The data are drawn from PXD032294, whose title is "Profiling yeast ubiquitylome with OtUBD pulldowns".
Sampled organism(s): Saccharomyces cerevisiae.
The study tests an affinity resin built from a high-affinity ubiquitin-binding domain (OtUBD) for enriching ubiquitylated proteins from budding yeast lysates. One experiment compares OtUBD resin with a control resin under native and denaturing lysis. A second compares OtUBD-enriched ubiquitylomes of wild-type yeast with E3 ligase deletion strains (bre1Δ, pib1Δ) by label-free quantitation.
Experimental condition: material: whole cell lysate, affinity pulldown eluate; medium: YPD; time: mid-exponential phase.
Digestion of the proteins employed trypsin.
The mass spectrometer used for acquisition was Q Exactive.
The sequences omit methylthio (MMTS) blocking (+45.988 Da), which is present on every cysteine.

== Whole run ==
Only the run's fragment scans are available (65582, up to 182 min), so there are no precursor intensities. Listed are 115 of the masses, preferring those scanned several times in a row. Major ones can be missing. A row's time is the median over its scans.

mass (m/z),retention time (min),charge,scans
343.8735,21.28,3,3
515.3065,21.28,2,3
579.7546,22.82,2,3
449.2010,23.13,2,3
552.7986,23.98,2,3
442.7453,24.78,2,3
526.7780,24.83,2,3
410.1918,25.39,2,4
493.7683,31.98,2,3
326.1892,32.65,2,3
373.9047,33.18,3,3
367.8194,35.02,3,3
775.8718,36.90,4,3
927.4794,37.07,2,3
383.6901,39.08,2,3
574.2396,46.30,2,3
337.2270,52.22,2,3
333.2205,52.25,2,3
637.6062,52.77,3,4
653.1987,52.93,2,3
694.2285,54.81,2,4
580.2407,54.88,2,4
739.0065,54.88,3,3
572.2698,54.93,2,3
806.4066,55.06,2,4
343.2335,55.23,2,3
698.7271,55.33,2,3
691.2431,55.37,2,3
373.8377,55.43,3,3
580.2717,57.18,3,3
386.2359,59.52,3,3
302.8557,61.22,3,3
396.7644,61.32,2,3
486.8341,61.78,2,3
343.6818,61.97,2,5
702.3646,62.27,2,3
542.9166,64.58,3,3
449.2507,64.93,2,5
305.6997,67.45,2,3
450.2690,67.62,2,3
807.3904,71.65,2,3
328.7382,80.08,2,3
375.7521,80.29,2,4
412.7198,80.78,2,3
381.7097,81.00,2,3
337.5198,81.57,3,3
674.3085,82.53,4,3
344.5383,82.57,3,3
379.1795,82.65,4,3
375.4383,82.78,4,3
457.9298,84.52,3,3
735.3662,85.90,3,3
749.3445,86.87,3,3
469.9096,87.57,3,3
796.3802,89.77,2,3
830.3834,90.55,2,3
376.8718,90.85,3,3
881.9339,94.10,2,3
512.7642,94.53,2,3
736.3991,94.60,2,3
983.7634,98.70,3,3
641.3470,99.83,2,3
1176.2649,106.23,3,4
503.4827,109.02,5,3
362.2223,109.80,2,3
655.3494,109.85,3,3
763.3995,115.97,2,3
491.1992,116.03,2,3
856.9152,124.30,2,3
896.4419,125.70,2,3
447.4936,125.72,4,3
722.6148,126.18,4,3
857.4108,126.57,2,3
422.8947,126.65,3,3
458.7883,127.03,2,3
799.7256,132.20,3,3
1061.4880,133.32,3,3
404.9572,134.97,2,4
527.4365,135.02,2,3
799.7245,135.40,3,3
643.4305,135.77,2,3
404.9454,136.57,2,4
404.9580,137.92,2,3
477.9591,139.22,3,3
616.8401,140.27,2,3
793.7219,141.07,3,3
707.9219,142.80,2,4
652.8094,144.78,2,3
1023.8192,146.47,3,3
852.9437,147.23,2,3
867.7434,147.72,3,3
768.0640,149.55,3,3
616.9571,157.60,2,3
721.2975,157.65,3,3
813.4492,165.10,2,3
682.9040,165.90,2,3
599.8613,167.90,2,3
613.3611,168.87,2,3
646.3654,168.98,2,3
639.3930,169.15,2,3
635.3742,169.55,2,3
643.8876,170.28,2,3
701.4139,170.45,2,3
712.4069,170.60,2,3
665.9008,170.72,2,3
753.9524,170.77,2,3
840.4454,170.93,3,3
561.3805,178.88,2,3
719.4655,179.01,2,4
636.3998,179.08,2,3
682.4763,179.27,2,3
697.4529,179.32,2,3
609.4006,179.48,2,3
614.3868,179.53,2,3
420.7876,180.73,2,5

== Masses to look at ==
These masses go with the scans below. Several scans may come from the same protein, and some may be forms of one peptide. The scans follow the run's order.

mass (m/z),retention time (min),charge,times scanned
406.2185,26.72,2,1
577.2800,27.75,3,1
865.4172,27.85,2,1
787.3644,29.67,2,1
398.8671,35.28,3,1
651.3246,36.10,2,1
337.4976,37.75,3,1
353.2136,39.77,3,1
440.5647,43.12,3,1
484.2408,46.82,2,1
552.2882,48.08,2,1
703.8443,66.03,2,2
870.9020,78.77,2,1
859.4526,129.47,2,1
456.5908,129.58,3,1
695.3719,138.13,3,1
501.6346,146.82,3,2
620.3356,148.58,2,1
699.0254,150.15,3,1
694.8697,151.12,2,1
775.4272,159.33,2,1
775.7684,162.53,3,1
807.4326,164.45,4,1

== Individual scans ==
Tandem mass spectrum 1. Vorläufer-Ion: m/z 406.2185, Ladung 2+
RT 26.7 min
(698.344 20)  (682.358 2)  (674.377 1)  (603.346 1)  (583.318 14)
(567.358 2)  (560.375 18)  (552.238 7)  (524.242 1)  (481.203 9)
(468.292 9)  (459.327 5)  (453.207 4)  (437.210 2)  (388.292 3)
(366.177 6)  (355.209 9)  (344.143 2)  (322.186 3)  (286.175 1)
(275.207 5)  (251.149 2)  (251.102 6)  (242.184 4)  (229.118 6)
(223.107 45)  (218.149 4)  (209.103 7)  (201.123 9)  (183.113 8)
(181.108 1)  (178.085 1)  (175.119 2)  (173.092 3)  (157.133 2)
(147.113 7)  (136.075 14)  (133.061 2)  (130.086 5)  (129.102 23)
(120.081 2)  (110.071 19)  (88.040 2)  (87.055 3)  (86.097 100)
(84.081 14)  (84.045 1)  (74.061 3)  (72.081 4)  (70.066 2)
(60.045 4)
Top hit: LDDLHAK 99%
Protein: Valine--tRNA ligase, mitochondrial (VAS1, P07806)
Matched peaks:
(698.344 20)(y6)  (682.358 2)(unknown)  (674.377 1)(unknown)  (603.346 1)(unknown)  (583.318 14)(y5)
(567.358 2)(unknown)  (560.375 18)(unknown)  (552.238 7)(unknown)  (524.242 1)(unknown)  (481.203 9)(internal DDLH)
(468.292 9)(y4)  (459.327 5)(unknown)  (453.207 4)(unknown)  (437.210 2)(internal DLHA)  (388.292 3)(unknown)
(366.177 6)(internal DLH)  (355.209 9)(y3)  (344.143 2)(b3)  (322.186 3)(internal LHA)  (286.175 1)(unknown)
(275.207 5)(unknown)  (251.149 2)(internal LH)  (251.102 6)(unknown)  (242.184 4)(unknown)  (229.118 6)(b2)
(223.107 45)(unknown)  (218.149 4)(y2)  (209.103 7)(internal HA)  (201.123 9)(a2)  (183.113 8)(unknown)
(181.108 1)(internal HA-CO)  (178.085 1)(unknown)  (175.119 2)(unknown)  (173.092 3)(unknown)  (157.133 2)(unknown)
(147.113 7)(y1)  (136.075 14)(unknown)  (133.061 2)(unknown)  (130.086 5)(y1-NH3)  (129.102 23)(y1-H2O)
(120.081 2)(unknown)  (110.071 19)(Imm-H)  (88.040 2)(Imm-D)  (87.055 3)(unknown)  (86.097 100)(Imm-L/I)
(84.081 14)(Imm-K-NH3)  (84.045 1)(unknown)  (74.061 3)(unknown)  (72.081 4)(unknown)  (70.066 2)(unknown)
(60.045 4)(unknown)

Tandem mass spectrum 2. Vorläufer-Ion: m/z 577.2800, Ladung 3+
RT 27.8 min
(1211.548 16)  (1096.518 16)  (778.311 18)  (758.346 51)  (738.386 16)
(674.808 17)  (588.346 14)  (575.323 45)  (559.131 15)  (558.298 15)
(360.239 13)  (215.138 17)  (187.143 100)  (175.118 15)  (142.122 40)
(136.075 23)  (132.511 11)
Top hit: ITPAHDQNDYNTGKR 90%
Protein: Valine--tRNA ligase, mitochondrial (VAS1, P07806)
Matched peaks:
(1211.548 16)(unknown)  (1096.518 16)(unknown)  (778.311 18)(unknown)  (758.346 51)(y13 2+)  (738.386 16)(y6)
(674.808 17)(unknown)  (588.346 14)(unknown)  (575.323 45)(y5)  (559.131 15)(unknown)  (558.298 15)(y5-NH3)
(360.239 13)(unknown)  (215.138 17)(b2)  (187.143 100)(a2)  (175.118 15)(y1)  (142.122 40)(unknown)
(136.075 23)(Imm-Y)  (132.511 11)(unknown)

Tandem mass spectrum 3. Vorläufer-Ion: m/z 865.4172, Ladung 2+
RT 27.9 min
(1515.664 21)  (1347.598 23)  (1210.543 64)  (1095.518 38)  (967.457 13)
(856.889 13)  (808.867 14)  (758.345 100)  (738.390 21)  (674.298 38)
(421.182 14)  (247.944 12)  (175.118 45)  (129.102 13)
Same neutral mass as scan 2, at another charge and at about the same time. Shared peaks include that scan's y1, y6 and y13 2+.
Top hit: ITPAHDQNDYNTGKR 99%
Protein: Valine--tRNA ligase, mitochondrial (VAS1, P07806)
Matched peaks:
(1515.664 21)(y13)  (1347.598 23)(y11)  (1210.543 64)(y10)  (1095.518 38)(y9)  (967.457 13)(y8)
(856.889 13)(precursor-NH3 2+)  (808.867 14)(y14 2+)  (758.345 100)(y13 2+)  (738.390 21)(y6)  (674.298 38)(y11 2+)
(421.182 14)(internal PAHD)  (247.944 12)(unknown)  (175.118 45)(y1)  (129.102 13)(unknown)

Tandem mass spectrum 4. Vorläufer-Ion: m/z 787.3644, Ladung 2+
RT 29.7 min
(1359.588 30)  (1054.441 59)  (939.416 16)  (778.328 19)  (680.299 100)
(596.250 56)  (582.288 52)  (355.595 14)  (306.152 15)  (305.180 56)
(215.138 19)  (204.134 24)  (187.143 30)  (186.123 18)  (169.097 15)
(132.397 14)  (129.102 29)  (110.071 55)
Compared with scan 2, the neutral mass is about 156.10 Da lighter. Recurring here: scan 2's b2. Moved by the same mass, divided by the ion's charge: that scan's y6 to 582.288 (y5 here), y13 2+ to 680.299 (y12 2+ here).
Top hit: ITPAHDQNDYNTGK 99%
Protein: Valine--tRNA ligase, mitochondrial (VAS1, P07806)
Matched peaks:
(1359.588 30)(y12)  (1054.441 59)(y9)  (939.416 16)(y8)  (778.328 19)(unknown)  (680.299 100)(y12 2+)
(596.250 56)(y10 2+)  (582.288 52)(y5)  (355.595 14)(unknown)  (306.152 15)(internal PAH)  (305.180 56)(y3)
(215.138 19)(b2)  (204.134 24)(y2)  (187.143 30)(a2)  (186.123 18)(y2-H2O)  (169.097 15)(internal PA)
(132.397 14)(unknown)  (129.102 29)(y1-H2O)  (110.071 55)(Imm-H)

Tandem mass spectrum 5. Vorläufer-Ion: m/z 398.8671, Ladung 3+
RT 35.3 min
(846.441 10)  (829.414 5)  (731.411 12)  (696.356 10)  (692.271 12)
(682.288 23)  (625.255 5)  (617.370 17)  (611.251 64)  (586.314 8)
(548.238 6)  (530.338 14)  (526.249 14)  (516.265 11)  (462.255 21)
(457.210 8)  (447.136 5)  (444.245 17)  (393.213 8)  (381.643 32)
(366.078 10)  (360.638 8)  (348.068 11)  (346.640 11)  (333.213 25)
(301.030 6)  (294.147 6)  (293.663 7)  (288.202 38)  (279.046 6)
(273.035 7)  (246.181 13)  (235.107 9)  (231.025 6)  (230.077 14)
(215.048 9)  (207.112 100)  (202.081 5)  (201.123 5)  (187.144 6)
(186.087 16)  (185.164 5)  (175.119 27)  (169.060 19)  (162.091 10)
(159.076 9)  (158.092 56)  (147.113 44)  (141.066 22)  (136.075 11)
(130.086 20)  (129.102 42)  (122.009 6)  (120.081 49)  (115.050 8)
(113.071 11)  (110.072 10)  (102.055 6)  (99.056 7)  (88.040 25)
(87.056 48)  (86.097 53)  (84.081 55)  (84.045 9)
Top hit: SFNDNSK[+114.0429]IR 90%
Protein: Pyruvate decarboxylase isozyme 1 (PDC1, P06169)
Matched peaks:
(846.441 10)(y6)  (829.414 5)(y6-NH3)  (731.411 12)(y5)  (696.356 10)(unknown)  (692.271 12)(unknown)
(682.288 23)(unknown)  (625.255 5)(unknown)  (617.370 17)(y4)  (611.251 64)(unknown)  (586.314 8)(unknown)
(548.238 6)(unknown)  (530.338 14)(y3)  (526.249 14)(unknown)  (516.265 11)(unknown)  (462.255 21)(unknown)
(457.210 8)(unknown)  (447.136 5)(unknown)  (444.245 17)(unknown)  (393.213 8)(unknown)  (381.643 32)(unknown)
(366.078 10)(unknown)  (360.638 8)(unknown)  (348.068 11)(unknown)  (346.640 11)(unknown)  (333.213 25)(unknown)
(301.030 6)(unknown)  (294.147 6)(unknown)  (293.663 7)(unknown)  (288.202 38)(y2)  (279.046 6)(unknown)
(273.035 7)(unknown)  (246.181 13)(unknown)  (235.107 9)(b2)  (231.025 6)(unknown)  (230.077 14)(unknown)
(215.048 9)(unknown)  (207.112 100)(a2)  (202.081 5)(unknown)  (201.123 5)(unknown)  (187.144 6)(unknown)
(186.087 16)(unknown)  (185.164 5)(unknown)  (175.119 27)(y1)  (169.060 19)(unknown)  (162.091 10)(unknown)
(159.076 9)(unknown)  (158.092 56)(y1-NH3)  (147.113 44)(unknown)  (141.066 22)(unknown)  (136.075 11)(unknown)
(130.086 20)(unknown)  (129.102 42)(unknown)  (122.009 6)(unknown)  (120.081 49)(Imm-F)  (115.050 8)(unknown)
(113.071 11)(unknown)  (110.072 10)(unknown)  (102.055 6)(unknown)  (99.056 7)(unknown)  (88.040 25)(Imm-D)
(87.056 48)(Imm-N)  (86.097 53)(Imm-L/I)  (84.081 55)(unknown)  (84.045 9)(unknown)

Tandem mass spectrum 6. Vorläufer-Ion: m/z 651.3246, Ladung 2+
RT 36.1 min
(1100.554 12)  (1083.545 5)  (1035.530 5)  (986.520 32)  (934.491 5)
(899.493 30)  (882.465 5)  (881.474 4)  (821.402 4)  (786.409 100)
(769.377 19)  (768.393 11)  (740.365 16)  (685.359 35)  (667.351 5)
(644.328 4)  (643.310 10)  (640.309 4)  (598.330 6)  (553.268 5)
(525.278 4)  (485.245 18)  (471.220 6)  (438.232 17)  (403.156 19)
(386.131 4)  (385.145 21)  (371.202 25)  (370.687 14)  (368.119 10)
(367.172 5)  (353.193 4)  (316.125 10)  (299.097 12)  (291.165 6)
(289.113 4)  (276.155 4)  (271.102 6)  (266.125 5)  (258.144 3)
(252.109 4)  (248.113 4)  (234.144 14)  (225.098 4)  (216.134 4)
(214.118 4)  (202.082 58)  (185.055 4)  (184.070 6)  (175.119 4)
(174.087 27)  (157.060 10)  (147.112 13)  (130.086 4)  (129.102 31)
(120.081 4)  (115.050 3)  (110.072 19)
Top hit: NSNSITSLNHSK 99%
Protein: NET1-associated nuclear protein 1 (NAN1, Q02931)
Matched peaks:
(1100.554 12)(y10)  (1083.545 5)(y10-NH3)  (1035.530 5)(unknown)  (986.520 32)(y9)  (934.491 5)(unknown)
(899.493 30)(y8)  (882.465 5)(y8-NH3)  (881.474 4)(y8-H2O)  (821.402 4)(unknown)  (786.409 100)(y7)
(769.377 19)(y7-NH3)  (768.393 11)(y7-H2O)  (740.365 16)(unknown)  (685.359 35)(y6)  (667.351 5)(y6-H2O)
(644.328 4)(unknown)  (643.310 10)(unknown)  (640.309 4)(unknown)  (598.330 6)(y5)  (553.268 5)(unknown)
(525.278 4)(unknown)  (485.245 18)(y4)  (471.220 6)(unknown)  (438.232 17)(unknown)  (403.156 19)(b4)
(386.131 4)(b4-NH3)  (385.145 21)(b4-H2O)  (371.202 25)(y3)  (370.687 14)(unknown)  (368.119 10)(unknown)
(367.172 5)(unknown)  (353.193 4)(y3-H2O)  (316.125 10)(b3)  (299.097 12)(b3-NH3)  (291.165 6)(unknown)
(289.113 4)(internal SNS)  (276.155 4)(unknown)  (271.102 6)(internal SNS-H2O)  (266.125 5)(unknown)  (258.144 3)(unknown)
(252.109 4)(internal NH)  (248.113 4)(unknown)  (234.144 14)(y2)  (225.098 4)(internal HS)  (216.134 4)(y2-H2O)
(214.118 4)(unknown)  (202.082 58)(b2)  (185.055 4)(b2-NH3)  (184.070 6)(b2-H2O)  (175.119 4)(unknown)
(174.087 27)(a2)  (157.060 10)(unknown)  (147.112 13)(y1)  (130.086 4)(y1-NH3)  (129.102 31)(y1-H2O)
(120.081 4)(unknown)  (115.050 3)(unknown)  (110.072 19)(Imm-H)

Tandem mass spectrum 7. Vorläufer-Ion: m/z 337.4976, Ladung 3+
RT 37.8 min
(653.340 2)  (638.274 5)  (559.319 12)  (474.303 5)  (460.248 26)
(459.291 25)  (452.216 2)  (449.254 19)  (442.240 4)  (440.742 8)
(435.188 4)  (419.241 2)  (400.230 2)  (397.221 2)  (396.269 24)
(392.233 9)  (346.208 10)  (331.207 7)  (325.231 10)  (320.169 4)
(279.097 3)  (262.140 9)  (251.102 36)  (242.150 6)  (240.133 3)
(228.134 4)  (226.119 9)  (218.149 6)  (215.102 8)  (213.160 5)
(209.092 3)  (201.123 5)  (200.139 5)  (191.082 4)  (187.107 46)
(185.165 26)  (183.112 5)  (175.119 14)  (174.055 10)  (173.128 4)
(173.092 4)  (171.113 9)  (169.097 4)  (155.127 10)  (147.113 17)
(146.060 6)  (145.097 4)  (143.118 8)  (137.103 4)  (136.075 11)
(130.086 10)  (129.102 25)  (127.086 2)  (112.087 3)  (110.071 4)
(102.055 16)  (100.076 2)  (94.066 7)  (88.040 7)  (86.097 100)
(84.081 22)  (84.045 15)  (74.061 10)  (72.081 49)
Top hit: VATTGEW[+3.9949]DK 70%
Protein: Pyruvate decarboxylase isozyme 1 (PDC1, P06169), if the peptide is right
Matched peaks:
(653.340 2)(unknown)  (638.274 5)(y5)  (559.319 12)(unknown)  (474.303 5)(unknown)  (460.248 26)(unknown)
(459.291 25)(unknown)  (452.216 2)(y3)  (449.254 19)(unknown)  (442.240 4)(unknown)  (440.742 8)(unknown)
(435.188 4)(y3-NH3)  (419.241 2)(unknown)  (400.230 2)(unknown)  (397.221 2)(unknown)  (396.269 24)(unknown)
(392.233 9)(unknown)  (346.208 10)(unknown)  (331.207 7)(unknown)  (325.231 10)(unknown)  (320.169 4)(unknown)
(279.097 3)(unknown)  (262.140 9)(y2)  (251.102 36)(unknown)  (242.150 6)(unknown)  (240.133 3)(unknown)
(228.134 4)(unknown)  (226.119 9)(unknown)  (218.149 6)(unknown)  (215.102 8)(unknown)  (213.160 5)(unknown)
(209.092 3)(unknown)  (201.123 5)(unknown)  (200.139 5)(unknown)  (191.082 4)(unknown)  (187.107 46)(unknown)
(185.165 26)(unknown)  (183.112 5)(unknown)  (175.119 14)(unknown)  (174.055 10)(unknown)  (173.128 4)(unknown)
(173.092 4)(unknown)  (171.113 9)(b2)  (169.097 4)(unknown)  (155.127 10)(unknown)  (147.113 17)(y1)
(146.060 6)(unknown)  (145.097 4)(unknown)  (143.118 8)(a2)  (137.103 4)(unknown)  (136.075 11)(unknown)
(130.086 10)(y1-NH3)  (129.102 25)(y1-H2O)  (127.086 2)(unknown)  (112.087 3)(unknown)  (110.071 4)(unknown)
(102.055 16)(Imm-E)  (100.076 2)(unknown)  (94.066 7)(unknown)  (88.040 7)(Imm-D)  (86.097 100)(unknown)
(84.081 22)(Imm-K-NH3)  (84.045 15)(Imm-E-H2O)  (74.061 10)(y1 2+)  (72.081 49)(Imm-V)

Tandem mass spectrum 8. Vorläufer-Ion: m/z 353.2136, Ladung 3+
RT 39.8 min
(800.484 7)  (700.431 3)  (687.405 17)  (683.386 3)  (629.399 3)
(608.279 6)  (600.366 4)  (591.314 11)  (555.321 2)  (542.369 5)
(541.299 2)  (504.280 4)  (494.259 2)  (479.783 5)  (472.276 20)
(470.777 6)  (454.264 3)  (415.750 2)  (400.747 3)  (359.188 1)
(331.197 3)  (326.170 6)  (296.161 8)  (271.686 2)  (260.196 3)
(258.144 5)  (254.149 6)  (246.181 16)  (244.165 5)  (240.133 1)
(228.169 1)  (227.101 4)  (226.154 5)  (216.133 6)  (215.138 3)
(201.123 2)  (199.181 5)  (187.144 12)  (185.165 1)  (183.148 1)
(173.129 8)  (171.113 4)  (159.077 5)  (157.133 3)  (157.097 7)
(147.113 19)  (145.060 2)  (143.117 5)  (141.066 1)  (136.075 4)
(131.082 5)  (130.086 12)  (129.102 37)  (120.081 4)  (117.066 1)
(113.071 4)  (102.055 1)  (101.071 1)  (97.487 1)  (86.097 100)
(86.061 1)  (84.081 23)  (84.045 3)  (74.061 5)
Top hit: VGTLSKPEVK 99%
Protein: Pyruvate decarboxylase isozyme 1 (PDC1, P06169)
Matched peaks:
(800.484 7)(y7)  (700.431 3)(unknown)  (687.405 17)(y6)  (683.386 3)(unknown)  (629.399 3)(unknown)
(608.279 6)(unknown)  (600.366 4)(y5)  (591.314 11)(unknown)  (555.321 2)(unknown)  (542.369 5)(unknown)
(541.299 2)(unknown)  (504.280 4)(unknown)  (494.259 2)(unknown)  (479.783 5)(y9 2+)  (472.276 20)(y4)
(470.777 6)(y9-H2O 2+)  (454.264 3)(y4-H2O)  (415.750 2)(unknown)  (400.747 3)(y7 2+)  (359.188 1)(unknown)
(331.197 3)(unknown)  (326.170 6)(internal PEV)  (296.161 8)(unknown)  (271.686 2)(unknown)  (260.196 3)(unknown)
(258.144 5)(b3)  (254.149 6)(unknown)  (246.181 16)(y2)  (244.165 5)(unknown)  (240.133 1)(b3-H2O)
(228.169 1)(y2-H2O)  (227.101 4)(internal PE)  (226.154 5)(internal KP)  (216.133 6)(internal SK)  (215.138 3)(internal TL)
(201.123 2)(internal LS)  (199.181 5)(unknown)  (187.144 12)(internal TL-CO)  (185.165 1)(unknown)  (183.148 1)(unknown)
(173.129 8)(internal LS-CO)  (171.113 4)(unknown)  (159.077 5)(internal GT)  (157.133 3)(unknown)  (157.097 7)(b2)
(147.113 19)(y1)  (145.060 2)(unknown)  (143.117 5)(unknown)  (141.066 1)(internal GT-H2O)  (136.075 4)(unknown)
(131.082 5)(internal GT-CO)  (130.086 12)(y1-NH3)  (129.102 37)(a2)  (120.081 4)(unknown)  (117.066 1)(unknown)
(113.071 4)(unknown)  (102.055 1)(Imm-E)  (101.071 1)(unknown)  (97.487 1)(unknown)  (86.097 100)(Imm-L/I)
(86.061 1)(unknown)  (84.081 23)(Imm-K-NH3)  (84.045 3)(Imm-E-H2O)  (74.061 5)(y1 2+)

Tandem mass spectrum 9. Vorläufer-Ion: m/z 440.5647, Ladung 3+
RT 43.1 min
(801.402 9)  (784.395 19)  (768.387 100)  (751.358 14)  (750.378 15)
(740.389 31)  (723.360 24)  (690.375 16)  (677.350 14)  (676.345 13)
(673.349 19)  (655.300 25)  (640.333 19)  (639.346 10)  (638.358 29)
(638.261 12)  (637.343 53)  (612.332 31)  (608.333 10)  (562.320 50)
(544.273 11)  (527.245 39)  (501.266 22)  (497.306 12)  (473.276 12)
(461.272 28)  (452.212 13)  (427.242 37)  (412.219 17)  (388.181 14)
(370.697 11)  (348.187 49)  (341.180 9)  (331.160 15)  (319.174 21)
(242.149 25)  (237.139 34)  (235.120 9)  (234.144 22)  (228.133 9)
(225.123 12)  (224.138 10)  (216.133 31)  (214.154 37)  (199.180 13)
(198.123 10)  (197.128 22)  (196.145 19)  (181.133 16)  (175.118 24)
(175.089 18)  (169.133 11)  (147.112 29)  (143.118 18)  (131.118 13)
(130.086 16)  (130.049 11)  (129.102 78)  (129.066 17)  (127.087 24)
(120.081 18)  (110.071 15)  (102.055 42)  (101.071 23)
Top hit: SKN[+0.9840]GIEQTINSK 95%
Protein: Valine--tRNA ligase, mitochondrial (VAS1, P07806)
Matched peaks:
(801.402 9)(y7-H2O)  (784.395 19)(unknown)  (768.387 100)(unknown)  (751.358 14)(unknown)  (750.378 15)(unknown)
(740.389 31)(unknown)  (723.360 24)(unknown)  (690.375 16)(y6)  (677.350 14)(unknown)  (676.345 13)(unknown)
(673.349 19)(y6-NH3)  (655.300 25)(unknown)  (640.333 19)(unknown)  (639.346 10)(unknown)  (638.358 29)(unknown)
(638.261 12)(unknown)  (637.343 53)(unknown)  (612.332 31)(unknown)  (608.333 10)(unknown)  (562.320 50)(y5)
(544.273 11)(unknown)  (527.245 39)(unknown)  (501.266 22)(b5)  (497.306 12)(unknown)  (473.276 12)(unknown)
(461.272 28)(y4)  (452.212 13)(unknown)  (427.242 37)(unknown)  (412.219 17)(unknown)  (388.181 14)(b4)
(370.697 11)(unknown)  (348.187 49)(y3)  (341.180 9)(unknown)  (331.160 15)(b3)  (319.174 21)(unknown)
(242.149 25)(unknown)  (237.139 34)(unknown)  (235.120 9)(unknown)  (234.144 22)(y2)  (228.133 9)(unknown)
(225.123 12)(unknown)  (224.138 10)(unknown)  (216.133 31)(b2)  (214.154 37)(unknown)  (199.180 13)(unknown)
(198.123 10)(b2-H2O)  (197.128 22)(unknown)  (196.145 19)(unknown)  (181.133 16)(unknown)  (175.118 24)(unknown)
(175.089 18)(unknown)  (169.133 11)(unknown)  (147.112 29)(y1)  (143.118 18)(unknown)  (131.118 13)(unknown)
(130.086 16)(y1-NH3)  (130.049 11)(unknown)  (129.102 78)(y1-H2O)  (129.066 17)(unknown)  (127.087 24)(unknown)
(120.081 18)(unknown)  (110.071 15)(unknown)  (102.055 42)(Imm-E)  (101.071 23)(Imm-Q)

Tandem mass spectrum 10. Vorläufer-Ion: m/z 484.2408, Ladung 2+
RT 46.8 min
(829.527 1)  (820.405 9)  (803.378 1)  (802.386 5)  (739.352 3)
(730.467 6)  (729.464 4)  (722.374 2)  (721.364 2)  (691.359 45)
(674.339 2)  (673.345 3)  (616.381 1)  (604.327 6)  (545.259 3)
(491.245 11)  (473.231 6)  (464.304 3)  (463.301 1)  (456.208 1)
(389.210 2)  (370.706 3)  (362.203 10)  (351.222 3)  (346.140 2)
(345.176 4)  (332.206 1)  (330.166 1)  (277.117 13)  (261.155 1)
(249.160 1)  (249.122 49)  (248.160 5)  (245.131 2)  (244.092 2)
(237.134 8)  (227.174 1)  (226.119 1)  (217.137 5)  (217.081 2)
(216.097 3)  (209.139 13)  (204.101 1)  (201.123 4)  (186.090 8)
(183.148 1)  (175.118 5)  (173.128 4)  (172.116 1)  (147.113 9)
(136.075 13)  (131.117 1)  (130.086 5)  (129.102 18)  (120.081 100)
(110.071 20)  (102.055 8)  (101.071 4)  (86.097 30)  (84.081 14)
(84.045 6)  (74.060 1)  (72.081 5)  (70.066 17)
Top hit: FESLENTK 99%
Protein: NET1-associated nuclear protein 1 (NAN1, Q02931)
Matched peaks:
(829.527 1)(unknown)  (820.405 9)(y7)  (803.378 1)(y7-NH3)  (802.386 5)(y7-H2O)  (739.352 3)(unknown)
(730.467 6)(unknown)  (729.464 4)(unknown)  (722.374 2)(unknown)  (721.364 2)(unknown)  (691.359 45)(y6)
(674.339 2)(y6-NH3)  (673.345 3)(y6-H2O)  (616.381 1)(unknown)  (604.327 6)(y5)  (545.259 3)(unknown)
(491.245 11)(y4)  (473.231 6)(y4-H2O)  (464.304 3)(unknown)  (463.301 1)(unknown)  (456.208 1)(unknown)
(389.210 2)(unknown)  (370.706 3)(unknown)  (362.203 10)(y3)  (351.222 3)(unknown)  (346.140 2)(b3-H2O)
(345.176 4)(y3-NH3)  (332.206 1)(unknown)  (330.166 1)(internal ESL)  (277.117 13)(b2)  (261.155 1)(unknown)
(249.160 1)(unknown)  (249.122 49)(a2)  (248.160 5)(y2)  (245.131 2)(unknown)  (244.092 2)(internal EN)
(237.134 8)(unknown)  (227.174 1)(unknown)  (226.119 1)(unknown)  (217.137 5)(unknown)  (217.081 2)(internal ES)
(216.097 3)(internal NT)  (209.139 13)(unknown)  (204.101 1)(unknown)  (201.123 4)(internal SL)  (186.090 8)(unknown)
(183.148 1)(unknown)  (175.118 5)(unknown)  (173.128 4)(internal SL-CO)  (172.116 1)(unknown)  (147.113 9)(y1)
(136.075 13)(unknown)  (131.117 1)(unknown)  (130.086 5)(y1-NH3)  (129.102 18)(y1-H2O)  (120.081 100)(Imm-F)
(110.071 20)(unknown)  (102.055 8)(Imm-E)  (101.071 4)(unknown)  (86.097 30)(Imm-L/I)  (84.081 14)(Imm-K-NH3)
(84.045 6)(Imm-E-H2O)  (74.060 1)(Imm-T)  (72.081 5)(unknown)  (70.066 17)(unknown)

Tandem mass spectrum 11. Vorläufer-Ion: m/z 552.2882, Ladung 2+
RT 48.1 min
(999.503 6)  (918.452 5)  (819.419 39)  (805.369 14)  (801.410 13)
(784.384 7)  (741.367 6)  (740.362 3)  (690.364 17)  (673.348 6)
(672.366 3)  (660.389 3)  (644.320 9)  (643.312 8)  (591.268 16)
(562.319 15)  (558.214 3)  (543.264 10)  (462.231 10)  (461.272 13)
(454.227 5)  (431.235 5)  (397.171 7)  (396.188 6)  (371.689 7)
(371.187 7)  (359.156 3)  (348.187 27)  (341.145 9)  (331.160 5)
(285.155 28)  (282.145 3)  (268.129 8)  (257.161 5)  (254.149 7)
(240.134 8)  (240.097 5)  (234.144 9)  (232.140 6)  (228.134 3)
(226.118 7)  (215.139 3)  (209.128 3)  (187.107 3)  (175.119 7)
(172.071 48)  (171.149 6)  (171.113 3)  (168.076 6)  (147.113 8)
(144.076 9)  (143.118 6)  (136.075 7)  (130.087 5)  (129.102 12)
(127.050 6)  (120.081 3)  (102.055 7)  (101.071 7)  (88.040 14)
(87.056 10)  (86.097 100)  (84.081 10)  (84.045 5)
Relative to scan 9, this peptide measures about 216.11 Da lighter. The peaks in common include that scan's y1, y2, y3, y4 and y5. Shifted by that mass: that scan's b4 to 172.071 (b2 here), b5 to 285.155 (b3 here).
Top hit: NGIEQTINSK 99%
Protein: Valine--tRNA ligase, mitochondrial (VAS1, P07806)
Matched peaks:
(999.503 6)(unknown)  (918.452 5)(unknown)  (819.419 39)(y7)  (805.369 14)(unknown)  (801.410 13)(y7-H2O)
(784.384 7)(unknown)  (741.367 6)(unknown)  (740.362 3)(unknown)  (690.364 17)(unknown)  (673.348 6)(y6-NH3)
(672.366 3)(y6-H2O)  (660.389 3)(unknown)  (644.320 9)(unknown)  (643.312 8)(unknown)  (591.268 16)(unknown)
(562.319 15)(y5)  (558.214 3)(unknown)  (543.264 10)(unknown)  (462.231 10)(unknown)  (461.272 13)(y4)
(454.227 5)(unknown)  (431.235 5)(unknown)  (397.171 7)(b4-NH3)  (396.188 6)(b4-H2O)  (371.689 7)(unknown)
(371.187 7)(unknown)  (359.156 3)(internal EQT)  (348.187 27)(y3)  (341.145 9)(internal EQT-H2O)  (331.160 5)(y3-NH3)
(285.155 28)(b3)  (282.145 3)(unknown)  (268.129 8)(b3-NH3)  (257.161 5)(a3)  (254.149 7)(unknown)
(240.134 8)(unknown)  (240.097 5)(unknown)  (234.144 9)(y2)  (232.140 6)(unknown)  (228.134 3)(internal IN)
(226.118 7)(unknown)  (215.139 3)(internal TI)  (209.128 3)(unknown)  (187.107 3)(unknown)  (175.119 7)(unknown)
(172.071 48)(b2)  (171.149 6)(unknown)  (171.113 3)(internal GI)  (168.076 6)(unknown)  (147.113 8)(y1)
(144.076 9)(a2)  (143.118 6)(internal GI-CO)  (136.075 7)(unknown)  (130.087 5)(y1-NH3)  (129.102 12)(y1-H2O)
(127.050 6)(unknown)  (120.081 3)(unknown)  (102.055 7)(Imm-E)  (101.071 7)(Imm-Q)  (88.040 14)(unknown)
(87.056 10)(a1)  (86.097 100)(Imm-L/I)  (84.081 10)(Imm-K-NH3)  (84.045 5)(Imm-E-H2O)

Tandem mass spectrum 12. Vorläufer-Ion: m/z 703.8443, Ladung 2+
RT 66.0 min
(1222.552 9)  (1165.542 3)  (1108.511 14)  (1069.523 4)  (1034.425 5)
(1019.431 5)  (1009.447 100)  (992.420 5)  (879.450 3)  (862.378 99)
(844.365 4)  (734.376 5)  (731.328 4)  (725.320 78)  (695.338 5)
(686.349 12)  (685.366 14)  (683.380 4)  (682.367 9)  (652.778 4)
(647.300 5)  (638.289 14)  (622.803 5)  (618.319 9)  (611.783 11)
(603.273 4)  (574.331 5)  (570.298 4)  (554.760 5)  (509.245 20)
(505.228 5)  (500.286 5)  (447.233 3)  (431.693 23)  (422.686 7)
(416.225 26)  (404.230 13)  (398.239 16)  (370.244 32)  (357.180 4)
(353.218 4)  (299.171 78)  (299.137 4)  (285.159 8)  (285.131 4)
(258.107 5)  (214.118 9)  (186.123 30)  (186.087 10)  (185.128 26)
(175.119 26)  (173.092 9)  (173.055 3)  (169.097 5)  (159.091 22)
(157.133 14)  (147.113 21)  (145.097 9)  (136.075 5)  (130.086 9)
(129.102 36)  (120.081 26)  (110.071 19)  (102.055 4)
Top hit: LANVFHSEGNYR 99%
Protein: NET1-associated nuclear protein 1 (NAN1, Q02931)
Matched peaks:
(1222.552 9)(y10)  (1165.542 3)(unknown)  (1108.511 14)(y9)  (1069.523 4)(unknown)  (1034.425 5)(unknown)
(1019.431 5)(unknown)  (1009.447 100)(y8)  (992.420 5)(y8-NH3)  (879.450 3)(unknown)  (862.378 99)(y7)
(844.365 4)(y7-H2O)  (734.376 5)(unknown)  (731.328 4)(unknown)  (725.320 78)(y6)  (695.338 5)(unknown)
(686.349 12)(unknown)  (685.366 14)(unknown)  (683.380 4)(unknown)  (682.367 9)(b6)  (652.778 4)(unknown)
(647.300 5)(y11 2+)  (638.289 14)(y5)  (622.803 5)(unknown)  (618.319 9)(unknown)  (611.783 11)(y10 2+)
(603.273 4)(y10-NH3 2+)  (574.331 5)(unknown)  (570.298 4)(unknown)  (554.760 5)(y9 2+)  (509.245 20)(y4)
(505.228 5)(y8 2+)  (500.286 5)(unknown)  (447.233 3)(unknown)  (431.693 23)(y7 2+)  (422.686 7)(y7-H2O 2+)
(416.225 26)(unknown)  (404.230 13)(unknown)  (398.239 16)(b4)  (370.244 32)(a4)  (357.180 4)(unknown)
(353.218 4)(unknown)  (299.171 78)(b3)  (299.137 4)(unknown)  (285.159 8)(unknown)  (285.131 4)(unknown)
(258.107 5)(unknown)  (214.118 9)(internal NV)  (186.123 30)(internal NV-CO)  (186.087 10)(internal AN)  (185.128 26)(b2)
(175.119 26)(y1)  (173.092 9)(unknown)  (173.055 3)(unknown)  (169.097 5)(unknown)  (159.091 22)(unknown)
(157.133 14)(a2)  (147.113 21)(unknown)  (145.097 9)(unknown)  (136.075 5)(Imm-Y)  (130.086 9)(unknown)
(129.102 36)(unknown)  (120.081 26)(Imm-F)  (110.071 19)(Imm-H)  (102.055 4)(Imm-E)

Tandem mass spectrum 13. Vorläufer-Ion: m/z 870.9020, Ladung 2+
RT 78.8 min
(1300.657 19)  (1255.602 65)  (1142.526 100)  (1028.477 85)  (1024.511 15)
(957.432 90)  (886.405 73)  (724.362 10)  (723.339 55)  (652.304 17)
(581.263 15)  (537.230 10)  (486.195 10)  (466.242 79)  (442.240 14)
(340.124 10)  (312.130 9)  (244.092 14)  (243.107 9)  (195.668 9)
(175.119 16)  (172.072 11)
Top hit: GNANELNAAYAADGYAR 99%
Protein: Pyruvate decarboxylase isozyme 1 (PDC1, P06169) (or a close relative)
Matched peaks:
(1300.657 19)(unknown)  (1255.602 65)(y12)  (1142.526 100)(y11)  (1028.477 85)(y10)  (1024.511 15)(unknown)
(957.432 90)(y9)  (886.405 73)(y8)  (724.362 10)(unknown)  (723.339 55)(y7)  (652.304 17)(y6)
(581.263 15)(y5)  (537.230 10)(unknown)  (486.195 10)(b5)  (466.242 79)(y4)  (442.240 14)(unknown)
(340.124 10)(b4-NH3)  (312.130 9)(unknown)  (244.092 14)(internal NE)  (243.107 9)(b3)  (195.668 9)(unknown)
(175.119 16)(y1)  (172.072 11)(b2)

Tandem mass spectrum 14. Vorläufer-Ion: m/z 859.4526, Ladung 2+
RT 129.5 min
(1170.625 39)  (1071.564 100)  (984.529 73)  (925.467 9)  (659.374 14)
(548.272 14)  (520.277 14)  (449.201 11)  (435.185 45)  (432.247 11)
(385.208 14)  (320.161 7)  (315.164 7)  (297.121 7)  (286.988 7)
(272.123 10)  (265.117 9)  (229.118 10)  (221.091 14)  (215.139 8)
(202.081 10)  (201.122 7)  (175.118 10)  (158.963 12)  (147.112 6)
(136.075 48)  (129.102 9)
Top hit: YGVDLVSPVEGAVDVAK 99%
Protein: Bud site selection protein 9 (BUD9, P53226)
Matched peaks:
(1170.625 39)(y12)  (1071.564 100)(y11)  (984.529 73)(y10)  (925.467 9)(unknown)  (659.374 14)(y7)
(548.272 14)(b5)  (520.277 14)(a5)  (449.201 11)(unknown)  (435.185 45)(b4)  (432.247 11)(y4)
(385.208 14)(internal GVDL)  (320.161 7)(b3)  (315.164 7)(unknown)  (297.121 7)(unknown)  (286.988 7)(unknown)
(272.123 10)(internal GVD)  (265.117 9)(unknown)  (229.118 10)(internal DL)  (221.091 14)(b2)  (215.139 8)(unknown)
(202.081 10)(unknown)  (201.122 7)(y2-NH3)  (175.118 10)(unknown)  (158.963 12)(unknown)  (147.112 6)(y1)
(136.075 48)(Imm-Y)  (129.102 9)(y1-H2O)

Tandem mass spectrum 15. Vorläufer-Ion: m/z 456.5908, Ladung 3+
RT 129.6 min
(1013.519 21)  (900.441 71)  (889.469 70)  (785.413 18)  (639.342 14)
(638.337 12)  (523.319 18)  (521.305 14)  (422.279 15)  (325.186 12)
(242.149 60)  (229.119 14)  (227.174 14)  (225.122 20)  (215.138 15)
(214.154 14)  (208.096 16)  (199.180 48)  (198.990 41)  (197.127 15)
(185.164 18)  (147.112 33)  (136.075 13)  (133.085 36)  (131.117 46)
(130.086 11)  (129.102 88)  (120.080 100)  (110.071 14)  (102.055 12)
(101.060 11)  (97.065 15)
Top hit: LQILDFDTFKK 99%
Protein: NET1-associated nuclear protein 1 (NAN1, Q02931)
Matched peaks:
(1013.519 21)(y8)  (900.441 71)(y7)  (889.469 70)(unknown)  (785.413 18)(y6)  (639.342 14)(unknown)
(638.337 12)(y5)  (523.319 18)(y4)  (521.305 14)(unknown)  (422.279 15)(y3)  (325.186 12)(unknown)
(242.149 60)(b2)  (229.119 14)(internal LD)  (227.174 14)(internal IL)  (225.122 20)(b2-NH3)  (215.138 15)(unknown)
(214.154 14)(a2)  (208.096 16)(unknown)  (199.180 48)(internal IL-CO)  (198.990 41)(unknown)  (197.127 15)(unknown)
(185.164 18)(unknown)  (147.112 33)(y1)  (136.075 13)(unknown)  (133.085 36)(unknown)  (131.117 46)(unknown)
(130.086 11)(y1-NH3)  (129.102 88)(y1-H2O)  (120.080 100)(Imm-F)  (110.071 14)(unknown)  (102.055 12)(unknown)
(101.060 11)(unknown)  (97.065 15)(unknown)

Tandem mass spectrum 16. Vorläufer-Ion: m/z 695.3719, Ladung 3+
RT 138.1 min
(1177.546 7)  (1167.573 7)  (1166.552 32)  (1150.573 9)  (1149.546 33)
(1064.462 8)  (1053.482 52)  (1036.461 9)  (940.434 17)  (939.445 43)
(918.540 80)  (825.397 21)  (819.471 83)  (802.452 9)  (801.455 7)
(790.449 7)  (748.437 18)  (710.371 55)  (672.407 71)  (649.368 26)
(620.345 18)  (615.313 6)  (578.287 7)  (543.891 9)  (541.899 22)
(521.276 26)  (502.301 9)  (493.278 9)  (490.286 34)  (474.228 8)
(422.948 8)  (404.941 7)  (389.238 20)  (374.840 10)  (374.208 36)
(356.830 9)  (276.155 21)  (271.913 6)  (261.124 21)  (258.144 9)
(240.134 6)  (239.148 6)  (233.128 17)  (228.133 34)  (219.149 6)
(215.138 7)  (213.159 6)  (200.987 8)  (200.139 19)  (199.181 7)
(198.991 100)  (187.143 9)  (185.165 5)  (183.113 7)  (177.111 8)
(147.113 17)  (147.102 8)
Top hit: GLKPYLFVLNNDGYTIEK 99%
Protein: Pyruvate decarboxylase isozyme 1 (PDC1, P06169) (or a close relative)
Matched peaks:
(1177.546 7)(unknown)  (1167.573 7)(unknown)  (1166.552 32)(unknown)  (1150.573 9)(unknown)  (1149.546 33)(y10-NH3)
(1064.462 8)(unknown)  (1053.482 52)(y9)  (1036.461 9)(y9-NH3)  (940.434 17)(unknown)  (939.445 43)(y8)
(918.540 80)(b8)  (825.397 21)(y7)  (819.471 83)(b7)  (802.452 9)(b7-NH3)  (801.455 7)(unknown)
(790.449 7)(unknown)  (748.437 18)(unknown)  (710.371 55)(y6)  (672.407 71)(b6)  (649.368 26)(unknown)
(620.345 18)(internal PYLFV)  (615.313 6)(unknown)  (578.287 7)(unknown)  (543.891 9)(unknown)  (541.899 22)(unknown)
(521.276 26)(internal PYLF)  (502.301 9)(internal LKPY)  (493.278 9)(unknown)  (490.286 34)(y4)  (474.228 8)(unknown)
(422.948 8)(unknown)  (404.941 7)(unknown)  (389.238 20)(y3)  (374.840 10)(unknown)  (374.208 36)(internal PYL)
(356.830 9)(unknown)  (276.155 21)(y2)  (271.913 6)(unknown)  (261.124 21)(internal PY)  (258.144 9)(y2-H2O)
(240.134 6)(unknown)  (239.148 6)(unknown)  (233.128 17)(internal PY-CO)  (228.133 34)(internal LN)  (219.149 6)(unknown)
(215.138 7)(internal TI)  (213.159 6)(internal VL)  (200.987 8)(unknown)  (200.139 19)(internal LN-CO)  (199.181 7)(unknown)
(198.991 100)(unknown)  (187.143 9)(internal TI-CO)  (185.165 5)(internal VL-CO)  (183.113 7)(unknown)  (177.111 8)(unknown)
(147.113 17)(y1)  (147.102 8)(unknown)

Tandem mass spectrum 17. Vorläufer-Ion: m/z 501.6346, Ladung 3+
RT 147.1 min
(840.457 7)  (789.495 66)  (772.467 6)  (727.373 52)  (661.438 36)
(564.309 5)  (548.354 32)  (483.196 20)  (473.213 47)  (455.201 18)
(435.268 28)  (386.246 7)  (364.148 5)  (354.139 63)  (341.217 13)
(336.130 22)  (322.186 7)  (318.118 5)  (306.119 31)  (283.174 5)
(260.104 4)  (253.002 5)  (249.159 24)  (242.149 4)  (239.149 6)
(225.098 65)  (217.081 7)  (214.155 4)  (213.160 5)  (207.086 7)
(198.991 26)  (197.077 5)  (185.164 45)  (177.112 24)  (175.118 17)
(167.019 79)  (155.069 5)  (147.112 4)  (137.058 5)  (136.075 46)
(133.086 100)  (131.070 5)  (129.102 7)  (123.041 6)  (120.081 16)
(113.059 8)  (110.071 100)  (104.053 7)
Top hit: no peptide assigned

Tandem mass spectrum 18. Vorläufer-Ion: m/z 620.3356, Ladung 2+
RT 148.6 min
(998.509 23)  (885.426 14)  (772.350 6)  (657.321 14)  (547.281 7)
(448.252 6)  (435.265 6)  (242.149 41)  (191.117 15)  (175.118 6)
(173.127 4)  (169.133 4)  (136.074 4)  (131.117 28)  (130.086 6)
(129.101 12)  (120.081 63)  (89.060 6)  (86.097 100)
Relative to scan 15, this peptide measures about 128.09 Da lighter. Recurring here: that scan's b2. Moved by the same mass: that scan's y6 to 657.321 (y5 here), y7 to 772.350 (y6 here), y8 to 885.426 (y7 here).
Top hit: LQILDFDTFK 90%
Protein: NET1-associated nuclear protein 1 (NAN1, Q02931)
Matched peaks:
(998.509 23)(y8)  (885.426 14)(y7)  (772.350 6)(y6)  (657.321 14)(y5)  (547.281 7)(unknown)
(448.252 6)(unknown)  (435.265 6)(unknown)  (242.149 41)(b2)  (191.117 15)(unknown)  (175.118 6)(unknown)
(173.127 4)(unknown)  (169.133 4)(unknown)  (136.074 4)(unknown)  (131.117 28)(unknown)  (130.086 6)(y1-NH3)
(129.101 12)(y1-H2O)  (120.081 63)(Imm-F)  (89.060 6)(unknown)  (86.097 100)(Imm-L/I)

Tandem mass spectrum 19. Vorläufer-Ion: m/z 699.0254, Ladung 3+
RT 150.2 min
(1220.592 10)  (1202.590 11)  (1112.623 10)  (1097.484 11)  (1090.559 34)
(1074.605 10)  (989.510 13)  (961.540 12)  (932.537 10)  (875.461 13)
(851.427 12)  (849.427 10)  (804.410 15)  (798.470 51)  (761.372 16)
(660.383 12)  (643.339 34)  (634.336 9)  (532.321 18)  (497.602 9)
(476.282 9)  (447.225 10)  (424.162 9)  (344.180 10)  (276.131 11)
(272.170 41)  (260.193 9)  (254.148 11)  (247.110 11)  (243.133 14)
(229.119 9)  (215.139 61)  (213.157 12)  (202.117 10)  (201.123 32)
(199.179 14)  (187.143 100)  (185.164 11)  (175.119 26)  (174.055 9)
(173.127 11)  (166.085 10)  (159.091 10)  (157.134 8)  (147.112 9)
Top hit: VM[+15.9949]SLWQLETNSQQFLPR as its M+2 isotope 99%
Protein: NET1-associated nuclear protein 1 (NAN1, Q02931)
Matched peaks:
(1220.592 10)(unknown)  (1202.590 11)(y10-NH3)  (1112.623 10)(unknown)  (1097.484 11)(unknown)  (1090.559 34)(y9)
(1074.605 10)(unknown)  (989.510 13)(y8)  (961.540 12)(unknown)  (932.537 10)(unknown)  (875.461 13)(y7)
(851.427 12)(unknown)  (849.427 10)(unknown)  (804.410 15)(unknown)  (798.470 51)(unknown)  (761.372 16)(b6)
(660.383 12)(y5)  (643.339 34)(unknown)  (634.336 9)(unknown)  (532.321 18)(y4)  (497.602 9)(unknown)
(476.282 9)(unknown)  (447.225 10)(b4)  (424.162 9)(unknown)  (344.180 10)(internal LET)  (276.131 11)(unknown)
(272.170 41)(y2)  (260.193 9)(unknown)  (254.148 11)(unknown)  (247.110 11)(b2)  (243.133 14)(unknown)
(229.119 9)(unknown)  (215.139 61)(unknown)  (213.157 12)(unknown)  (202.117 10)(unknown)  (201.123 32)(unknown)
(199.179 14)(unknown)  (187.143 100)(unknown)  (185.164 11)(unknown)  (175.119 26)(y1)  (174.055 9)(unknown)
(173.127 11)(unknown)  (166.085 10)(unknown)  (159.091 10)(Imm-W)  (157.134 8)(unknown)  (147.112 9)(unknown)

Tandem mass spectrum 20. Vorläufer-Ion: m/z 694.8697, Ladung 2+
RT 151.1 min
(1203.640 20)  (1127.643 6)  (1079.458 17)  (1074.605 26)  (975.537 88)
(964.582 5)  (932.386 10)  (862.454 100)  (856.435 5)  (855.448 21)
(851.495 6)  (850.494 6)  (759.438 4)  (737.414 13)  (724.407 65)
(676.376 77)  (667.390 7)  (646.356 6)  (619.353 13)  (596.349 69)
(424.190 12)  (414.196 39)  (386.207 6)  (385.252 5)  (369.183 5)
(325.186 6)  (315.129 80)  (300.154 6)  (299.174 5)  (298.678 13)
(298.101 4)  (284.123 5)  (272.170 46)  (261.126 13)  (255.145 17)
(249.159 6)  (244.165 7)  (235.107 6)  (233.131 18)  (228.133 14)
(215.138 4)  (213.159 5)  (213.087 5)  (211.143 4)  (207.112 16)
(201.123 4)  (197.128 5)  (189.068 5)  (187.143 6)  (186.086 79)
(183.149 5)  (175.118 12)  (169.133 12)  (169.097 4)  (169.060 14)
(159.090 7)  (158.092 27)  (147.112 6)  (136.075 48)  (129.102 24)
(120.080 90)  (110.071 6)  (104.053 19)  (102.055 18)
Top hit: NAEVLWGSFIPR 99%
Protein: Protein ICE2 (ICE2, P40499)
Matched peaks:
(1203.640 20)(y10)  (1127.643 6)(unknown)  (1079.458 17)(unknown)  (1074.605 26)(y9)  (975.537 88)(y8)
(964.582 5)(unknown)  (932.386 10)(unknown)  (862.454 100)(y7)  (856.435 5)(unknown)  (855.448 21)(unknown)
(851.495 6)(unknown)  (850.494 6)(unknown)  (759.438 4)(unknown)  (737.414 13)(unknown)  (724.407 65)(unknown)
(676.376 77)(y6)  (667.390 7)(unknown)  (646.356 6)(unknown)  (619.353 13)(y5)  (596.349 69)(unknown)
(424.190 12)(unknown)  (414.196 39)(b4)  (386.207 6)(unknown)  (385.252 5)(y3)  (369.183 5)(unknown)
(325.186 6)(unknown)  (315.129 80)(b3)  (300.154 6)(internal AEV)  (299.174 5)(unknown)  (298.678 13)(unknown)
(298.101 4)(b3-NH3)  (284.123 5)(unknown)  (272.170 46)(y2)  (261.126 13)(unknown)  (255.145 17)(y2-NH3)
(249.159 6)(unknown)  (244.165 7)(unknown)  (235.107 6)(internal SF)  (233.131 18)(unknown)  (228.133 14)(unknown)
(215.138 4)(unknown)  (213.159 5)(internal VL)  (213.087 5)(unknown)  (211.143 4)(internal IP)  (207.112 16)(internal SF-CO)
(201.123 4)(unknown)  (197.128 5)(unknown)  (189.068 5)(unknown)  (187.143 6)(unknown)  (186.086 79)(b2)
(183.149 5)(internal IP-CO)  (175.118 12)(y1)  (169.133 12)(unknown)  (169.097 4)(unknown)  (169.060 14)(b2-NH3)
(159.090 7)(Imm-W)  (158.092 27)(a2)  (147.112 6)(unknown)  (136.075 48)(unknown)  (129.102 24)(unknown)
(120.080 90)(Imm-F)  (110.071 6)(unknown)  (104.053 19)(unknown)  (102.055 18)(Imm-E)

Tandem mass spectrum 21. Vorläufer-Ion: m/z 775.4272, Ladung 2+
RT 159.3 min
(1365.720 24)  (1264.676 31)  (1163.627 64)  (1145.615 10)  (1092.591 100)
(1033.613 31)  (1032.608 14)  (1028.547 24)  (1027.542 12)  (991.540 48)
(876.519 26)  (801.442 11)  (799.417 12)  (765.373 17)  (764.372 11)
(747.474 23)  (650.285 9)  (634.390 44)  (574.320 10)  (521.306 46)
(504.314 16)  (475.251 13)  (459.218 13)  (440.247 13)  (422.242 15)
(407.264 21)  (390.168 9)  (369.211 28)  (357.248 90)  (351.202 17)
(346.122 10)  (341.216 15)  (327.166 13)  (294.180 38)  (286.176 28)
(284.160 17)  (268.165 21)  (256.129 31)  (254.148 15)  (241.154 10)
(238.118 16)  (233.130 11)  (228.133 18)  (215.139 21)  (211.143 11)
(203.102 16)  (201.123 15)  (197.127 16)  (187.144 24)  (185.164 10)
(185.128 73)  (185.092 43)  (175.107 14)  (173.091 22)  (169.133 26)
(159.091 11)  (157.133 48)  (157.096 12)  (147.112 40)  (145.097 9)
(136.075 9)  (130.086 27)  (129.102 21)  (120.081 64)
Top hit: LATTATDEILNLFK 99%
Protein: Protein ICE2 (ICE2, P40499)
Matched peaks:
(1365.720 24)(y12)  (1264.676 31)(y11)  (1163.627 64)(y10)  (1145.615 10)(y10-H2O)  (1092.591 100)(y9)
(1033.613 31)(unknown)  (1032.608 14)(unknown)  (1028.547 24)(unknown)  (1027.542 12)(unknown)  (991.540 48)(y8)
(876.519 26)(y7)  (801.442 11)(unknown)  (799.417 12)(unknown)  (765.373 17)(unknown)  (764.372 11)(unknown)
(747.474 23)(y6)  (650.285 9)(unknown)  (634.390 44)(y5)  (574.320 10)(unknown)  (521.306 46)(y4)
(504.314 16)(unknown)  (475.251 13)(unknown)  (459.218 13)(unknown)  (440.247 13)(b5-H2O)  (422.242 15)(unknown)
(407.264 21)(y3)  (390.168 9)(unknown)  (369.211 28)(b4-H2O)  (357.248 90)(unknown)  (351.202 17)(unknown)
(346.122 10)(internal TDE)  (341.216 15)(internal ILN)  (327.166 13)(unknown)  (294.180 38)(y2)  (286.176 28)(b3)
(284.160 17)(unknown)  (268.165 21)(b3-H2O)  (256.129 31)(unknown)  (254.148 15)(unknown)  (241.154 10)(unknown)
(238.118 16)(unknown)  (233.130 11)(unknown)  (228.133 18)(internal LN)  (215.139 21)(unknown)  (211.143 11)(unknown)
(203.102 16)(internal TT)  (201.123 15)(unknown)  (197.127 16)(unknown)  (187.144 24)(unknown)  (185.164 10)(unknown)
(185.128 73)(b2)  (185.092 43)(internal TT-H2O)  (175.107 14)(internal TT-CO)  (173.091 22)(internal AT)  (169.133 26)(unknown)
(159.091 11)(unknown)  (157.133 48)(a2)  (157.096 12)(unknown)  (147.112 40)(y1)  (145.097 9)(internal AT-CO)
(136.075 9)(unknown)  (130.086 27)(y1-NH3)  (129.102 21)(y1-H2O)  (120.081 64)(Imm-F)

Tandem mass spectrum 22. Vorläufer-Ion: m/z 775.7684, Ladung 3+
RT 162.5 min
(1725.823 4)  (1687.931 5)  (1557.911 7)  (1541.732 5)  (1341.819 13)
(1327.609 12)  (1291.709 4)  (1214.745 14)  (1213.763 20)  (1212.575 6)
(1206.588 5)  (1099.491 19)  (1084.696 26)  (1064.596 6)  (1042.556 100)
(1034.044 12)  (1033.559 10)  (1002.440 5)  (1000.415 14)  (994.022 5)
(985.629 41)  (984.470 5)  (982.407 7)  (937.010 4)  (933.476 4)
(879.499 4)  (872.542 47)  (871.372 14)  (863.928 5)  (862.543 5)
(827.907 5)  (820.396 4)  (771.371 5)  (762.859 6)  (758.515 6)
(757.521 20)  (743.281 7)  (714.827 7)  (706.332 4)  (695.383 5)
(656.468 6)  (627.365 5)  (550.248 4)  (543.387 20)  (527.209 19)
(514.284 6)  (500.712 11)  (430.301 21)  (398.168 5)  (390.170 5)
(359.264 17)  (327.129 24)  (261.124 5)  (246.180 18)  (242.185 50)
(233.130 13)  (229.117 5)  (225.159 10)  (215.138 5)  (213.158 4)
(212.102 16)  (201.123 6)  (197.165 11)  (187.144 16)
Top hit: LKPNDAESEKEVIDTILALVK 99%
Protein: Pyruvate decarboxylase isozyme 1 (PDC1, P06169)
Matched peaks:
(1725.823 4)(unknown)  (1687.931 5)(unknown)  (1557.911 7)(y14)  (1541.732 5)(unknown)  (1341.819 13)(y12)
(1327.609 12)(unknown)  (1291.709 4)(unknown)  (1214.745 14)(unknown)  (1213.763 20)(unknown)  (1212.575 6)(unknown)
(1206.588 5)(unknown)  (1099.491 19)(unknown)  (1084.696 26)(y10)  (1064.596 6)(unknown)  (1042.556 100)(y19 2+)
(1034.044 12)(y19-NH3 2+)  (1033.559 10)(y19-H2O 2+)  (1002.440 5)(unknown)  (1000.415 14)(unknown)  (994.022 5)(y18 2+)
(985.629 41)(y9)  (984.470 5)(b9)  (982.407 7)(unknown)  (937.010 4)(y17 2+)  (933.476 4)(unknown)
(879.499 4)(y16 2+)  (872.542 47)(y8)  (871.372 14)(unknown)  (863.928 5)(unknown)  (862.543 5)(unknown)
(827.907 5)(unknown)  (820.396 4)(unknown)  (771.371 5)(unknown)  (762.859 6)(unknown)  (758.515 6)(unknown)
(757.521 20)(y7)  (743.281 7)(unknown)  (714.827 7)(unknown)  (706.332 4)(unknown)  (695.383 5)(unknown)
(656.468 6)(y6)  (627.365 5)(unknown)  (550.248 4)(unknown)  (543.387 20)(y5)  (527.209 19)(internal PNDAE)
(514.284 6)(unknown)  (500.712 11)(unknown)  (430.301 21)(y4)  (398.168 5)(internal PNDA)  (390.170 5)(unknown)
(359.264 17)(y3)  (327.129 24)(internal PND)  (261.124 5)(unknown)  (246.180 18)(y2)  (242.185 50)(b2)
(233.130 13)(unknown)  (229.117 5)(internal EV)  (225.159 10)(b2-NH3)  (215.138 5)(internal TI)  (213.158 4)(internal VI)
(212.102 16)(internal PN)  (201.123 6)(internal EV-CO)  (197.165 11)(unknown)  (187.144 16)(internal TI-CO)

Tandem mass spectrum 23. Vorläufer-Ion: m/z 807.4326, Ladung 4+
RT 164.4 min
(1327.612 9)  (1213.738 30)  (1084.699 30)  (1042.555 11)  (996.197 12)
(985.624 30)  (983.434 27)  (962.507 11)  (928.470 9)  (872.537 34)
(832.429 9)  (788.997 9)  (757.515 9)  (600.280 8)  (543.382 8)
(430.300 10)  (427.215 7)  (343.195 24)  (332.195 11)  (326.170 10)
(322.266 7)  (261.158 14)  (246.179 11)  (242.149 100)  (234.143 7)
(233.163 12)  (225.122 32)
Against scan 22, the neutral mass is about 901.42 Da heavier. Shared peaks include scan 22's y2, y4, y5, y7, y8, y9, y10 and y19 2+.
Top hit: LQTPIDM[+15.9949]SLKPNDAESEKEVIDTILALVK 90%
Protein: Pyruvate decarboxylase isozyme 1 (PDC1, P06169)
Matched peaks:
(1327.612 9)(unknown)  (1213.738 30)(y11)  (1084.699 30)(y10)  (1042.555 11)(y19 2+)  (996.197 12)(unknown)
(985.624 30)(y9)  (983.434 27)(unknown)  (962.507 11)(unknown)  (928.470 9)(unknown)  (872.537 34)(y8)
(832.429 9)(unknown)  (788.997 9)(unknown)  (757.515 9)(y7)  (600.280 8)(unknown)  (543.382 8)(y5)
(430.300 10)(y4)  (427.215 7)(internal TPID)  (343.195 24)(b3)  (332.195 11)(unknown)  (326.170 10)(b3-NH3)
(322.266 7)(unknown)  (261.158 14)(unknown)  (246.179 11)(y2)  (242.149 100)(b2)  (234.143 7)(unknown)
(233.163 12)(unknown)  (225.122 32)(b2-NH3)

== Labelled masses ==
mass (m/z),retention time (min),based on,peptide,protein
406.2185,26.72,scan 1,LDDLHAK,VAS1
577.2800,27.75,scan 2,ITPAHDQNDYNTGKR,VAS1
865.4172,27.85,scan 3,ITPAHDQNDYNTGKR,VAS1
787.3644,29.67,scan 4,ITPAHDQNDYNTGK,VAS1
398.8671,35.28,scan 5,SFNDNSK[+114.0429]IR,PDC1
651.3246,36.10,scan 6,NSNSITSLNHSK,NAN1
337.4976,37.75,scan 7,VATTGEW[+3.9949]DK (uncertain),"PDC1, if the peptide is right"
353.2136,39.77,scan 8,VGTLSKPEVK,PDC1
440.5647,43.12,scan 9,SKN[+0.9840]GIEQTINSK,VAS1
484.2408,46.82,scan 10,FESLENTK,NAN1
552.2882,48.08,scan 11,NGIEQTINSK,VAS1
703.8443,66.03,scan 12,LANVFHSEGNYR,NAN1
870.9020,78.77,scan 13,GNANELNAAYAADGYAR,PDC1 (or a close relative)
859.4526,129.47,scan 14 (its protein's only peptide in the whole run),YGVDLVSPVEGAVDVAK,BUD9 (rests on one peptide)
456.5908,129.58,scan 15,LQILDFDTFKK,NAN1
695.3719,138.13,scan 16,GLKPYLFVLNNDGYTIEK,PDC1 (or a close relative)
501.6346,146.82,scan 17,not assigned,-
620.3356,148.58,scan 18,LQILDFDTFK,NAN1
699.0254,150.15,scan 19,VM[+15.9949]SLWQLETNSQQFLPR as its M+2 isotope,NAN1
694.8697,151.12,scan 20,NAEVLWGSFIPR,ICE2
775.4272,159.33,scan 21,LATTATDEILNLFK,ICE2
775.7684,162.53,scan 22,LKPNDAESEKEVIDTILALVK,PDC1
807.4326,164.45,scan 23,LQTPIDM[+15.9949]SLKPNDAESEKEVIDTILALVK,PDC1

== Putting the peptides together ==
- Scans 1, 2, 3, 4, 9 and 11: 5 peptides of Valine--tRNA ligase, mitochondrial (VAS1, P07806). These scans cover residues 437-451, 723-729 and 1053-1064 of its 1104 residues.
- Scans 5, 8, 13, 16, 22 and 23: 6 peptides of Pyruvate decarboxylase isozyme 1 (PDC1, P06169). These scans cover residues 47-63, 181-209, 264-273, 461-478 and 526-534 of its 563 residues. 2 of the peptides could also come from a close relative. Scan 7 may belong here too.
- Scans 6, 10, 12, 15, 18 and 19: 6 peptides of NET1-associated nuclear protein 1 (NAN1, Q02931). These scans cover residues 141-152, 320-336, 410-421 and 630-648 of its 896 residues.
- Scans 20 and 21: 2 peptides of Protein ICE2 (ICE2, P40499). These scans cover residues 266-279 and 306-317 of its 491 residues.